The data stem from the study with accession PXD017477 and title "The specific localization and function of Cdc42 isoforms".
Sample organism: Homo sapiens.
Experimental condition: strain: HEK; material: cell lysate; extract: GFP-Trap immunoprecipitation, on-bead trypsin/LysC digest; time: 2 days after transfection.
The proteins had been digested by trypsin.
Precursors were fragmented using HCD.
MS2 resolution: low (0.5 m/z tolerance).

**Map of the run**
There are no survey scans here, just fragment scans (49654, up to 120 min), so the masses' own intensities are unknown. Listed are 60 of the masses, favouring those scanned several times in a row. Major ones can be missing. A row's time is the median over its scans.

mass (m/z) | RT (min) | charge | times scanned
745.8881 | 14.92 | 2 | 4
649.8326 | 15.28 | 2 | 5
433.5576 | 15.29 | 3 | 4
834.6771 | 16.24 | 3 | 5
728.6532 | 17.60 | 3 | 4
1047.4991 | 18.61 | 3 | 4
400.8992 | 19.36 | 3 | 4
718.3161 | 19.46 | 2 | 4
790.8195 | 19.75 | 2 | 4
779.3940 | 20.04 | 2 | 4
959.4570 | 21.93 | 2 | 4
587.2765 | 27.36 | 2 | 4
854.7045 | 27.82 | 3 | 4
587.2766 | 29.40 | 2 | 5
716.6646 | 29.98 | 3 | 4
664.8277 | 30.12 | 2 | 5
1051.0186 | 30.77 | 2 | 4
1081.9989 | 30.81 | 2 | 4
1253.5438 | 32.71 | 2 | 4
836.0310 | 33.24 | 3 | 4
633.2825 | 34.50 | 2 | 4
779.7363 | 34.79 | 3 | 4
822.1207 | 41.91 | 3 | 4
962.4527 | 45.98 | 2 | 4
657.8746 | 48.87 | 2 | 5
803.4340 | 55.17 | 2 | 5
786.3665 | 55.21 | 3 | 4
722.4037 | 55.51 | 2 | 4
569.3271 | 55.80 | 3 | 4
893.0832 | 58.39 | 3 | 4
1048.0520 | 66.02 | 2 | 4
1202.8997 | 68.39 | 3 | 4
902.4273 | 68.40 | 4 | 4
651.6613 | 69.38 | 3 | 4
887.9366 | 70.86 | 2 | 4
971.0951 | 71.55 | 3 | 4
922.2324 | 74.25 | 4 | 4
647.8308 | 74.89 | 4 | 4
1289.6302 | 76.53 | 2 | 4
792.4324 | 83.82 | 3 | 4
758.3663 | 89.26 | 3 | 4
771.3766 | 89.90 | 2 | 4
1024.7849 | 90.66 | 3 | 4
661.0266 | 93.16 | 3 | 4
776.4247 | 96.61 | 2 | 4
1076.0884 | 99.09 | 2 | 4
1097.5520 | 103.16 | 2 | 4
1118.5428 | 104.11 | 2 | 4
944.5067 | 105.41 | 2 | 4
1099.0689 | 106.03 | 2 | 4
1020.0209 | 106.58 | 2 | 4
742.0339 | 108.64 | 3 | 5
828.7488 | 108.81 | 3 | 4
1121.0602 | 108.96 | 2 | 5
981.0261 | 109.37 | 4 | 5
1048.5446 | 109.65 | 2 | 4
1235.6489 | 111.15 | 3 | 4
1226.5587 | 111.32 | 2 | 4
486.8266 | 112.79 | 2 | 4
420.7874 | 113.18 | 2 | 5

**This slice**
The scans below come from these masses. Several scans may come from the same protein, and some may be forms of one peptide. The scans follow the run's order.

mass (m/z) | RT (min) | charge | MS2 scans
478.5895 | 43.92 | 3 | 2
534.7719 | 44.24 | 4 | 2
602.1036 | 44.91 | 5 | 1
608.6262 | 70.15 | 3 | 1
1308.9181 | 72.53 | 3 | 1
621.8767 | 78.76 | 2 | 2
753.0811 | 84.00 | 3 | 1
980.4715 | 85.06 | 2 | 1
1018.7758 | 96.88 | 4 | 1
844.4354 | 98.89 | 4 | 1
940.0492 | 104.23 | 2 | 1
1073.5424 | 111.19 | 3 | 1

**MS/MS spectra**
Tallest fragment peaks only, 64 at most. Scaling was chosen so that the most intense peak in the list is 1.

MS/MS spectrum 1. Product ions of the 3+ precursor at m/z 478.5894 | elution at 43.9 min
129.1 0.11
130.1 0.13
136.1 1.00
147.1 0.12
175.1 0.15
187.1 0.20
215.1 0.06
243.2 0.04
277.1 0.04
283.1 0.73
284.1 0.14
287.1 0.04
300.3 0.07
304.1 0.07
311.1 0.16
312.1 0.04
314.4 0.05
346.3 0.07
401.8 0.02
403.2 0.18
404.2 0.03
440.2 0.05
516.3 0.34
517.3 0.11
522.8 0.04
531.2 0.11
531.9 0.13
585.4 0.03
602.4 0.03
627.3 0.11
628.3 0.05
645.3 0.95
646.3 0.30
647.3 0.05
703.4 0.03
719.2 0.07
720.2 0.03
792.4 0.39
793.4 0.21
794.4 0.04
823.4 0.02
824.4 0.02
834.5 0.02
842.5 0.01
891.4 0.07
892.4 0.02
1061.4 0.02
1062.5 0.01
Explained peaks: y1 at 147.1 | y3++ at 187.1 | y6 at 703.4 | b3 at 300.3 | b10 at 1061.4 | b10++ at 531.2 | y1-H2O at 129.1 | y1-NH3 at 130.1 | y2-NH3 at 243.2 | b10 isotope at 1062.5
Match: AVEEKACNCLLLK (0.65) or WLNMKDEELKK (0.10) or none of these (0.25)
More than one sequence is compatible with the scan.
Source protein: Gamma-enolase (ENO2, P09104), if the peptide is right

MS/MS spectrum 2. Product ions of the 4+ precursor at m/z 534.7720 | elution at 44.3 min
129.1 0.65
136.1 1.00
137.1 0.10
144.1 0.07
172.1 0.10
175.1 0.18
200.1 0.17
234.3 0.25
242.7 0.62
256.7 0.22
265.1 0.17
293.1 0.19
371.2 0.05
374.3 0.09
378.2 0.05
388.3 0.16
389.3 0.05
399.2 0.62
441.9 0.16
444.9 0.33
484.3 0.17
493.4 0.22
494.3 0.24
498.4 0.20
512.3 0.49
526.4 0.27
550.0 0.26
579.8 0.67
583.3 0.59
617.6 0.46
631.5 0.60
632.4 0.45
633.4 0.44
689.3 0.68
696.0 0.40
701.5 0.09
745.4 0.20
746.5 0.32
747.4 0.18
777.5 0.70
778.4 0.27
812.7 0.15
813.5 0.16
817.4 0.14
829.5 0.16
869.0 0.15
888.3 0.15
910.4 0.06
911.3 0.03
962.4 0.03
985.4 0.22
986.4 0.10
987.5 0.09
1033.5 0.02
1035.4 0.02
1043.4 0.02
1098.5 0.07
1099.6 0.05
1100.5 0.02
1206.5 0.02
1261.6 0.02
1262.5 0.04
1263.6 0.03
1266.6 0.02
Explained peaks: y1 at 175.1 | y3 at 374.3 | y6 at 745.4 | y7++ at 441.9 | y8 at 985.4 | y8++ at 493.4 | y9 at 1098.5 | y9++ at 550.0 | y10 at 1261.6 | y10++ at 631.5 | y11++ at 696.0 | y12++ at 777.5 | b3 at 399.2 | b3++ at 200.1 | b4 at 512.3 | b4++ at 256.7 | b5 at 583.3 | b6 at 746.5 | b13++ at 817.4 | b4-H2O at 494.3 | a1 at 129.1 | a3 at 371.2 | a4 or y8-H2O++ at 484.3 | Imm-Y at 136.1 | b6 isotope at 747.4 | y8 isotope at 986.4 | y9 isotope at 1099.6
Match: RQNIAYEYLCHLEEAKR (0.90)
Source protein: Ras GTPase-activating-like protein IQGAP2 (IQGAP2, Q13576)

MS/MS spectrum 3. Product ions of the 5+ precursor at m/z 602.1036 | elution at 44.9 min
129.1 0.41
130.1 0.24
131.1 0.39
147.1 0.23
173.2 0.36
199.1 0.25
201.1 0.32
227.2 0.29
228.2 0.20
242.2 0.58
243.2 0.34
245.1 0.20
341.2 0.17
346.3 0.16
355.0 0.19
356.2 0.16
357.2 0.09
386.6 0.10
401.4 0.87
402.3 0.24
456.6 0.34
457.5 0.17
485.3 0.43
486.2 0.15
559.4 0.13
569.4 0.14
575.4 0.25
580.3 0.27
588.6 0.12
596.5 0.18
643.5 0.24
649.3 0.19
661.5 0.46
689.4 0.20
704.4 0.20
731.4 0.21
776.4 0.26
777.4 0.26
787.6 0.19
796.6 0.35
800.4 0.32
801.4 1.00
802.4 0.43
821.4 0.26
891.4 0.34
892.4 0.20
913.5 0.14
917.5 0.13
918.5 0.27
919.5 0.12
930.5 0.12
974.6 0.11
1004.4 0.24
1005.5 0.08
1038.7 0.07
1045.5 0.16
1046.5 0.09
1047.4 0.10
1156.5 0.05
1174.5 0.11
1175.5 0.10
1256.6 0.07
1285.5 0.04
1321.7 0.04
Explained peaks: y1 at 147.1 | y3 at 346.3 | y5 at 575.4 | y6 at 704.4 | y7 at 801.4 | y7++ at 401.4 | y8 at 930.5 | y9 at 1045.5 | y10 at 1174.5 | b2 at 242.2 | b3 at 341.2 | b6++ at 355.0 | b7 at 821.4 | b8 at 918.5 | b9 at 1047.4 | b10++ at 588.6 | b14++ at 796.6 | y1-H2O at 129.1 | y8-NH3 at 913.5 | y10-H2O at 1156.5 | y11-NH3 at 1285.5 | b14-H2O++ at 787.6 | y7 isotope at 802.4 | b8 isotope at 919.5 | y9 isotope at 1046.5 | y10 isotope at 1175.5
Match: LQVTEHLPEKIESSLQEDEPENDAKK (0.99)
Source protein: Complex I assembly factor TIMMDC1, mitochondrial (TIMMDC1, Q9NPL8)

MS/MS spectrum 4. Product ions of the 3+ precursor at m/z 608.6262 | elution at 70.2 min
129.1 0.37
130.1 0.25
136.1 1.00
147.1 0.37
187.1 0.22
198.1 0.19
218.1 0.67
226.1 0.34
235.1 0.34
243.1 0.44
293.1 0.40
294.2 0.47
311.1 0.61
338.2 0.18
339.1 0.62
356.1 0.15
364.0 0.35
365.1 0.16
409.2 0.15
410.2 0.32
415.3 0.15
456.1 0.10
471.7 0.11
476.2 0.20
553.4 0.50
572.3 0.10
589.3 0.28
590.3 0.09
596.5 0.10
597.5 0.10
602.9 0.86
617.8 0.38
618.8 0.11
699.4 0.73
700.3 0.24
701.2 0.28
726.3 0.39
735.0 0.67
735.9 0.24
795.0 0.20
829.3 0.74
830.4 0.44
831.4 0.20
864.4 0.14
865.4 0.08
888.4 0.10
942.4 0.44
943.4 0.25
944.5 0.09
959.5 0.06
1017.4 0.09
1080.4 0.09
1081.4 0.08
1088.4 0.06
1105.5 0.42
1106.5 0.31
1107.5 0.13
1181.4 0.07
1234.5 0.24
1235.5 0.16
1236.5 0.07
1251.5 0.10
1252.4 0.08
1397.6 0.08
Explained peaks: y1 at 147.1 | y2 at 218.1 | y4 at 476.2 | y5 at 589.3 | y6 at 726.3 | y7 at 829.3 | y7++ at 415.3 | y8 at 942.4 | y8++ at 471.7 | y9 at 1105.5 | y9++ at 553.4 | y10 at 1234.5 | y10++ at 617.8 | y11 at 1397.6 | y11++ at 699.4 | y12++ at 735.0 | b2 at 243.1 | b3 at 356.1 | y1-H2O at 129.1 | y9-NH3 at 1088.4 | b3-H2O at 338.2 | b3-NH3 at 339.1 | b4-H2O at 409.2 | b6-H2O at 701.2 | b7-H2O at 864.4 | b9-H2O at 1080.4 | b13-H2O++ at 795.0 | b5-H2O or y5-NH3 at 572.3 | parent-H2O+++ at 602.9 | Imm-Y at 136.1 | y7 isotope at 830.4 | b7-H2O isotope at 865.4 | y8 isotope at 943.4 | b9-H2O isotope at 1081.4 | y9 isotope at 1106.5
Match: QNIAYEYLCHLEEAK (0.90)
Source protein: Ras GTPase-activating-like protein IQGAP2 (IQGAP2, Q13576)

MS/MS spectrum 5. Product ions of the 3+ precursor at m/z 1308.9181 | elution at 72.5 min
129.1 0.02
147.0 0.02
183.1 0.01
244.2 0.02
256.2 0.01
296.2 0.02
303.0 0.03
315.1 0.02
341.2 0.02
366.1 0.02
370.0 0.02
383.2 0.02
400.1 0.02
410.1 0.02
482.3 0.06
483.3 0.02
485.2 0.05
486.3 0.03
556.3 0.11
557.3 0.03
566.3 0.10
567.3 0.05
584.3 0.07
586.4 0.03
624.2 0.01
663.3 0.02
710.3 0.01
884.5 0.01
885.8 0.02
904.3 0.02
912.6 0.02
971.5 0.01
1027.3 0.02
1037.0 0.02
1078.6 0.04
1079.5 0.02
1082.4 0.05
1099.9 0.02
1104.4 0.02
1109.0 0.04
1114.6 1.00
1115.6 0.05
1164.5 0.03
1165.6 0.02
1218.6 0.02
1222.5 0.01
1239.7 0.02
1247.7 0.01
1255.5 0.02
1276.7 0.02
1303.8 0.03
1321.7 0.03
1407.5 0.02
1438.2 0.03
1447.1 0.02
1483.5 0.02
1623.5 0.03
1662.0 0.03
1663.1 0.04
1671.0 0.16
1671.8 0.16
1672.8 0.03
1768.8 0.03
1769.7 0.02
Explained peaks: y18++ at 1037.0 | y30++ at 1671.0 | b6 at 485.2 | b7 at 584.3 | b5-H2O at 410.1 | b7-H2O at 566.3 | a5 at 400.1 | a7 at 556.3 | b23-H2O++ or y30+++ at 1114.6 | b7-H2O isotope at 567.3
Match: AGLGEGVPPGNYGNYGYANSGYSACEEENERLTESLR with an M+1 precursor (0.25) or AGLGEGVPPGNYGNYGYANSGYSACEEEN[+0.9840]ERLTESLR (0.05) or none of these (0.70)
Source protein: BET1 homolog (BET1, O15155), if the peptide is right

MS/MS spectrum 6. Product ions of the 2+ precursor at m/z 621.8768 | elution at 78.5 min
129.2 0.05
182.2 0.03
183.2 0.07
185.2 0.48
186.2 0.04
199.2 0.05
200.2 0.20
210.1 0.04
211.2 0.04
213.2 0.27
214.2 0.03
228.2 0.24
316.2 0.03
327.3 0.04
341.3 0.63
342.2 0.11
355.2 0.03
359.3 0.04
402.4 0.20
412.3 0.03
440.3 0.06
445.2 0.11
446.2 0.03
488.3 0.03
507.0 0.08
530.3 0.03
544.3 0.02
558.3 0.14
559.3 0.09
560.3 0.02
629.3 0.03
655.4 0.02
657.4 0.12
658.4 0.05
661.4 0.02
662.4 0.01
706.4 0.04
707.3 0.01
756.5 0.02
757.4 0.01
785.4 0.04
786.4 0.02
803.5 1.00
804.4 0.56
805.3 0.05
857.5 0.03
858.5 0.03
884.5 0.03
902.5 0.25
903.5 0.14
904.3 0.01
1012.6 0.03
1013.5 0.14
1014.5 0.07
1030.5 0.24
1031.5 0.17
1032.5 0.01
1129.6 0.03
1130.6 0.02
Explained peaks: y8 at 803.5 | y8++ at 402.4 | y9 at 902.5 | y10 at 1030.5 | b2 at 213.2 | b3 at 341.3 | b4 at 440.3 | y1-H2O at 129.2 | y8-H2O at 785.4 | y9-H2O at 884.5 | y10-H2O at 1012.6 | y10-NH3 at 1013.5 | a2 at 185.2 | a4 at 412.3 | y8 isotope at 804.4 | y9 isotope at 903.5 | y10-NH3 isotope at 1014.5 | y10 isotope at 1031.5
Match: LVKVNGESVIGK (0.65) or none of these (0.35)
Source protein: Rho GTPase-activating protein 23 (ARHGAP23, Q9P227), if the peptide is right

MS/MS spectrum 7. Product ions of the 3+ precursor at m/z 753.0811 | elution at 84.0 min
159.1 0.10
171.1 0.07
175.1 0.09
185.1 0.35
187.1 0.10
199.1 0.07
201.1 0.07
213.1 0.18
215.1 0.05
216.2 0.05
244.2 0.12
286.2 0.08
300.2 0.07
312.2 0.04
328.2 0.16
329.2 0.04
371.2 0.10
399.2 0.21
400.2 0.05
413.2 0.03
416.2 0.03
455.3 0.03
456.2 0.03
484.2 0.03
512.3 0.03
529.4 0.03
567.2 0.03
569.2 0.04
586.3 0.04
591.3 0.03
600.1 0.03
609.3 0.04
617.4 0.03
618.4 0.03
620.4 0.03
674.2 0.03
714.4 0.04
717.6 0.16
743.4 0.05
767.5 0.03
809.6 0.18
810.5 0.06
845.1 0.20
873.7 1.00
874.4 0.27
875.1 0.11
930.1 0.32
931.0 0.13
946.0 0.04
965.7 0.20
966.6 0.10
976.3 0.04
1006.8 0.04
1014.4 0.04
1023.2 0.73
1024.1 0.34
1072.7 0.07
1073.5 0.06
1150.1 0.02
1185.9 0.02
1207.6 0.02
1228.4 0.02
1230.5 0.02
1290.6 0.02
Explained peaks: y1 at 175.1 | y12++ at 717.6 | y14++ at 809.6 | y15++ at 845.1 | y16++ at 873.7 | y17++ at 930.1 | y18++ at 965.7 | y19++ at 1023.2 | b2 at 213.1 | b3 at 328.2 | b4 at 399.2 | b5 at 512.3 | b6 at 569.2 | y5-NH3 at 714.4 | a2 at 185.1 | a3 at 300.2 | a4 at 371.2 | Imm-W at 159.1 | b4 isotope at 400.2
Match: IVDAIGAIAGSSLEQTTWLRR (0.90)
Source protein: Protein DOP1A (DOP1A, Q5JWR5)

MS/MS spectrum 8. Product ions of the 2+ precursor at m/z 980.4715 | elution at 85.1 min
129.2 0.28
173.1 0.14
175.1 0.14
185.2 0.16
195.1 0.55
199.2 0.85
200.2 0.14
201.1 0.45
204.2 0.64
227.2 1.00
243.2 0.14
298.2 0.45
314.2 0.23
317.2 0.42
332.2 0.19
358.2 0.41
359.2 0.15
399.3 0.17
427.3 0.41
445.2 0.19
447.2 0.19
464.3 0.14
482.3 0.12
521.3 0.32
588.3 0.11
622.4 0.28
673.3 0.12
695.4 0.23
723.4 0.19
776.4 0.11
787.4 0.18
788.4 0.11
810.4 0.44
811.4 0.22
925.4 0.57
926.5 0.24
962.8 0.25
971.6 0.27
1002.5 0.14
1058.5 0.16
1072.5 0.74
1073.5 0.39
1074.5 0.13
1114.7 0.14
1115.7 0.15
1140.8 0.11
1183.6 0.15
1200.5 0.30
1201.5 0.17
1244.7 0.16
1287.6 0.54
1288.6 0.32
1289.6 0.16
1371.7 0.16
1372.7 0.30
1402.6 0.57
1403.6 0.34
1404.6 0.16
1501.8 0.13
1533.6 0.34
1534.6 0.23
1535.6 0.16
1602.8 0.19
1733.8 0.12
Explained peaks: y2 at 204.2 | y3 at 317.2 | y4 at 464.3 | y5 at 521.3 | y6 at 622.4 | y7 at 723.4 | y8 at 810.4 | y9 at 925.4 | y10 at 1072.5 | y11 at 1200.5 | y12 at 1287.6 | y13 at 1402.6 | y14 at 1533.6 | y16 at 1733.8 | b2 at 227.2 | b3 at 298.2 | b4 at 427.3 | b6 at 673.3 | y4-NH3 at 447.2 | y11-NH3 at 1183.6 | a2 at 199.2 | a4 at 399.3 | parent-H2O++ at 971.6 | y8 isotope at 811.4 | y9 isotope at 926.5 | y10 isotope at 1073.5 | y11 isotope at 1201.5 | y12 isotope at 1288.6 | y13 isotope at 1403.6 | y14 isotope at 1534.6
Match: LLAEMDSQFDSTTGFLGK (0.99)
Source protein: BET1 homolog (BET1, O15155)

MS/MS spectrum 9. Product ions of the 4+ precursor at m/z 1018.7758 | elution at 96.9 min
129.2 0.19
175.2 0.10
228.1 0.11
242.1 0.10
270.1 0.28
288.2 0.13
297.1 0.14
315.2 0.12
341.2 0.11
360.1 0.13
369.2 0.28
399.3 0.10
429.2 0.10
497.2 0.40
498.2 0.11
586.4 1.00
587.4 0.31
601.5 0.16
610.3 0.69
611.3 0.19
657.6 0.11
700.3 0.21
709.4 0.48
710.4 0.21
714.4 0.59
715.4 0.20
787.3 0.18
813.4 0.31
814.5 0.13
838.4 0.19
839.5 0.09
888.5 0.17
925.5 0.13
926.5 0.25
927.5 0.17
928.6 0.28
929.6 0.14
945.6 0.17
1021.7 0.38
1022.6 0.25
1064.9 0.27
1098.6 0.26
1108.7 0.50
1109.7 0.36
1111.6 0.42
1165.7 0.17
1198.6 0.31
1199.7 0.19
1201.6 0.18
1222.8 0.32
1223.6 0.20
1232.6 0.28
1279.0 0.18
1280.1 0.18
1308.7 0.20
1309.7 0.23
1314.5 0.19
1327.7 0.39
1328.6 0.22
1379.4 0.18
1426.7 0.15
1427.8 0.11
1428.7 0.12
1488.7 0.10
Explained peaks: y11 at 1098.6 | y19++ at 1021.7 | y20++ at 1064.9 | y21++ at 1108.7 | y24++ at 1279.0 | y26++ at 1379.4 | b2 at 270.1 | b3 at 399.3 | b5++ at 315.2 | b6 at 700.3 | b7 at 787.3 | b8 at 888.5 | b9 at 945.6 | b11 at 1201.6 | b11++ at 601.5 | b12 at 1314.5 | b13 at 1428.7 | b17++ at 928.6 | y2-H2O at 228.1 | y3-H2O at 341.2 | y9-H2O at 926.5 | a2 at 242.1 | a1 or y1-H2O at 129.2 | y13 or b24++ at 1308.7 | y9-H2O isotope at 927.5
Match: RLETEASTGQQLNSLNLSSPFDLNFPLPGEKGPACLVK with an M+1 precursor (0.50) or RLETEASTGQQLNSLN[+0.9840]LSSPFDLNFPLPGEKGPACLVK (0.20) or RLETEASTGQQLNSLNLSSPFDLN[+0.9840]FPLPGEKGPACLVK (0.05) or RLETEASTGQQLN[+0.9840]SLNLSSPFDLNFPLPGEKGPACLVK (0.05) or none of these (0.20)
Source protein: Mini-chromosome maintenance complex-binding protein (MCMBP, Q9BTE3)

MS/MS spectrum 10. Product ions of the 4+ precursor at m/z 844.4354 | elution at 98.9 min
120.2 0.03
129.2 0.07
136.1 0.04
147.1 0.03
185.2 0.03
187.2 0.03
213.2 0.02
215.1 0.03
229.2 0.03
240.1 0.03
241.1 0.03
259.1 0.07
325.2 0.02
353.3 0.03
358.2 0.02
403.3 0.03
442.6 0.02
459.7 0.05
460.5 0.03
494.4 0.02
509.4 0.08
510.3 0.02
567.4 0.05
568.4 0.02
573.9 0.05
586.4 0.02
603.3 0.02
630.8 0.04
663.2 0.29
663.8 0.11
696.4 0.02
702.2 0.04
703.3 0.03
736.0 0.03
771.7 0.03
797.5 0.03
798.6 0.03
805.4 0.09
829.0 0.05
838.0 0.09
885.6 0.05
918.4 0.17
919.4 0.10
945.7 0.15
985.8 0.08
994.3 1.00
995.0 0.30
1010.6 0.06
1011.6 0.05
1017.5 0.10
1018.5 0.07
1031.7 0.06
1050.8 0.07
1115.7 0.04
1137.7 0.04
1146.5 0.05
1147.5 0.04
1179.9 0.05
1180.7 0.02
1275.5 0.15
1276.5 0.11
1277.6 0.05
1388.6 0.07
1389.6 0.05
Explained peaks: y1 at 147.1 | y4 at 494.4 | y17++ at 945.7 | y18++ at 994.3 | y18+++ at 663.2 | b4 at 603.3 | b5 at 702.2 | b6 at 805.4 | b6++ at 403.3 | b7 at 918.4 | b7++ at 459.7 | b8 at 1017.5 | b9 at 1146.5 | b9++ at 573.9 | b10 at 1275.5 | b11 at 1388.6 | b2-H2O at 325.2 | Imm-Y at 136.1 | b7 isotope at 919.4 | b8 isotope at 1018.5 | b9 isotope at 1147.5 | b10 isotope at 1276.5 | b11 isotope at 1389.6
Match: RWMEVCLVEELPPTTELEEGLRNGVYLAK (0.90)
Source protein: Ras GTPase-activating-like protein IQGAP2 (IQGAP2, Q13576)

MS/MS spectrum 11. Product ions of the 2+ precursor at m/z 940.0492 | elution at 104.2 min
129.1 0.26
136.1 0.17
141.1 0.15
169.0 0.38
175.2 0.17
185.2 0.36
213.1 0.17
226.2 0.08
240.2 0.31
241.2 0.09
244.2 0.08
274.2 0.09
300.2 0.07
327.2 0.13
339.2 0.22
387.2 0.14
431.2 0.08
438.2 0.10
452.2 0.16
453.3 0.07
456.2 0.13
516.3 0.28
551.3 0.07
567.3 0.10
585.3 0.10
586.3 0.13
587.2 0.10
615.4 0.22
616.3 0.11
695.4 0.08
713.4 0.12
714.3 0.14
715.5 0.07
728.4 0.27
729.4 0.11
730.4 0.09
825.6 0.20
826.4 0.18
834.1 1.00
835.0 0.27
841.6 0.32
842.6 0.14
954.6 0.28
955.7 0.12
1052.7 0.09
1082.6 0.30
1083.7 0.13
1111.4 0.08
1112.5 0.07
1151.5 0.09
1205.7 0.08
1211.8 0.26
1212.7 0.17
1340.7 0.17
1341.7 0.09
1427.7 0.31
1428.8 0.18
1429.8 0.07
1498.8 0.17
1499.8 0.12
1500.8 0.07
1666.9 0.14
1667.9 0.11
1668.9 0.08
Explained peaks: y1 at 175.2 | y2 at 274.2 | y3 at 387.2 | y4 at 516.3 | y5 at 615.4 | y6 at 728.4 | y7 at 841.6 | y8 at 954.6 | y9 at 1082.6 | y10 at 1211.8 | y11 at 1340.7 | y12 at 1427.7 | y12++ at 714.3 | y13 at 1498.8 | y15 at 1666.9 | y15++ at 834.1 | b2 at 213.1 | b5 at 452.2 | b11 at 1151.5 | a2 at 185.2 | y5 isotope at 616.3 | y6 isotope at 729.4 | y7 isotope at 842.6 | y8 isotope at 955.7 | y9 isotope at 1083.7 | y10 isotope at 1212.7 | y11 isotope at 1341.7 | y12 isotope at 1428.8 | y13 isotope at 1499.8 | y15 isotope at 1667.9
Match: VIPAASEEQLLLVELVR (0.99)
Source protein: Protein DOP1A (DOP1A, Q5JWR5)

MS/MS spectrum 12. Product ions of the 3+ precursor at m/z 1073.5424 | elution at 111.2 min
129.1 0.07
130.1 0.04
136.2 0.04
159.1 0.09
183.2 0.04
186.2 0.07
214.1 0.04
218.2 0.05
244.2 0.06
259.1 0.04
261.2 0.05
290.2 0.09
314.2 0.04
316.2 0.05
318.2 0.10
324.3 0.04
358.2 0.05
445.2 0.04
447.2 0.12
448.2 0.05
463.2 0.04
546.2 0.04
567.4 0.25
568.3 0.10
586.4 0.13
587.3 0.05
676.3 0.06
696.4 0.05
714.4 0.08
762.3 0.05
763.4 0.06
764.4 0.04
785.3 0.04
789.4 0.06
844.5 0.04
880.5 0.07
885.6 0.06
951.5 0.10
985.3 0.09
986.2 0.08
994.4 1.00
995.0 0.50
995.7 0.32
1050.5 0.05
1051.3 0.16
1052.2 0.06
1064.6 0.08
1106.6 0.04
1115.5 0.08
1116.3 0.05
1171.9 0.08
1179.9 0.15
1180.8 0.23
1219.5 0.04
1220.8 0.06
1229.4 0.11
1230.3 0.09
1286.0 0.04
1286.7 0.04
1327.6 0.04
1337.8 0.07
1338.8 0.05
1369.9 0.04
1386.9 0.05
Against scan 10, the neutral mass is about 156.11 Da lighter. Shared peaks include scan 10's y18++. Shifted by that mass: that scan's b4 to 447.2 (b3 here), b5 to 546.2 (b4 here), b7 to 762.3 (b6 here).
Explained peaks: y2 at 218.2 | y18++ at 994.4 | y21++ at 1179.9 | y22++ at 1229.4 | y23++ at 1286.0 | y25++ at 1386.9 | b2 at 318.2 | b3 at 447.2 | b4 at 546.2 | b6 at 762.3 | y1-H2O at 129.1 | y3-NH3 at 314.2 | y18-H2O++ at 985.3 | a2 at 290.2 | Imm-Y at 136.2 | Imm-W at 159.1 | b3 isotope at 448.2
Match: WMEVCLVEELPPTTELEEGLRNGVYLAK (0.90)
Source protein: Ras GTPase-activating-like protein IQGAP2 (IQGAP2, Q13576)

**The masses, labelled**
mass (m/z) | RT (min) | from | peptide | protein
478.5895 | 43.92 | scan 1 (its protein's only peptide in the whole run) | AVEEKACNCLLLK (uncertain) | ENO2, if the peptide is right (rests on one peptide)
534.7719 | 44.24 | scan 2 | RQNIAYEYLCHLEEAKR | IQGAP2
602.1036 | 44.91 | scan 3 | LQVTEHLPEKIESSLQEDEPENDAKK | TIMMDC1
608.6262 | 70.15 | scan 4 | QNIAYEYLCHLEEAK | IQGAP2
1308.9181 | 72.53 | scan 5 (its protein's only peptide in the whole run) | AGLGEGVPPGNYGNYGYANSGYSACEEENERLTESLR with an M+1 precursor (only a guess) | BET1, if the peptide is right (rests on one peptide)
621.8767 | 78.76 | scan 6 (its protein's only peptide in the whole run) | LVKVNGESVIGK (uncertain) | ARHGAP23, if the peptide is right (rests on one peptide)
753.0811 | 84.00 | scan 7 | IVDAIGAIAGSSLEQTTWLRR | DOP1A
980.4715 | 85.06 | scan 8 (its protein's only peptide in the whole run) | LLAEMDSQFDSTTGFLGK | BET1 (rests on one peptide)
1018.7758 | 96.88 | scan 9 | RLETEASTGQQLNSLNLSSPFDLNFPLPGEKGPACLVK with an M+1 precursor (modification uncertain) | MCMBP
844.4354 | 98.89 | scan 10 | RWMEVCLVEELPPTTELEEGLRNGVYLAK | IQGAP2
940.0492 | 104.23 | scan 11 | VIPAASEEQLLLVELVR | DOP1A
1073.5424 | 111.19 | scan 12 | WMEVCLVEELPPTTELEEGLRNGVYLAK | IQGAP2

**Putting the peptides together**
- Scans 2, 4, 10 and 12: 4 peptides of Ras GTPase-activating-like protein IQGAP2 (IQGAP2, Q13576). These scans cover residues 33-77 of its 1575 residues.
- Scans 7 and 11: 2 peptides of Protein DOP1A (DOP1A, Q5JWR5). These scans cover residues 1848-1864 and 1974-1994 of its 2465 residues.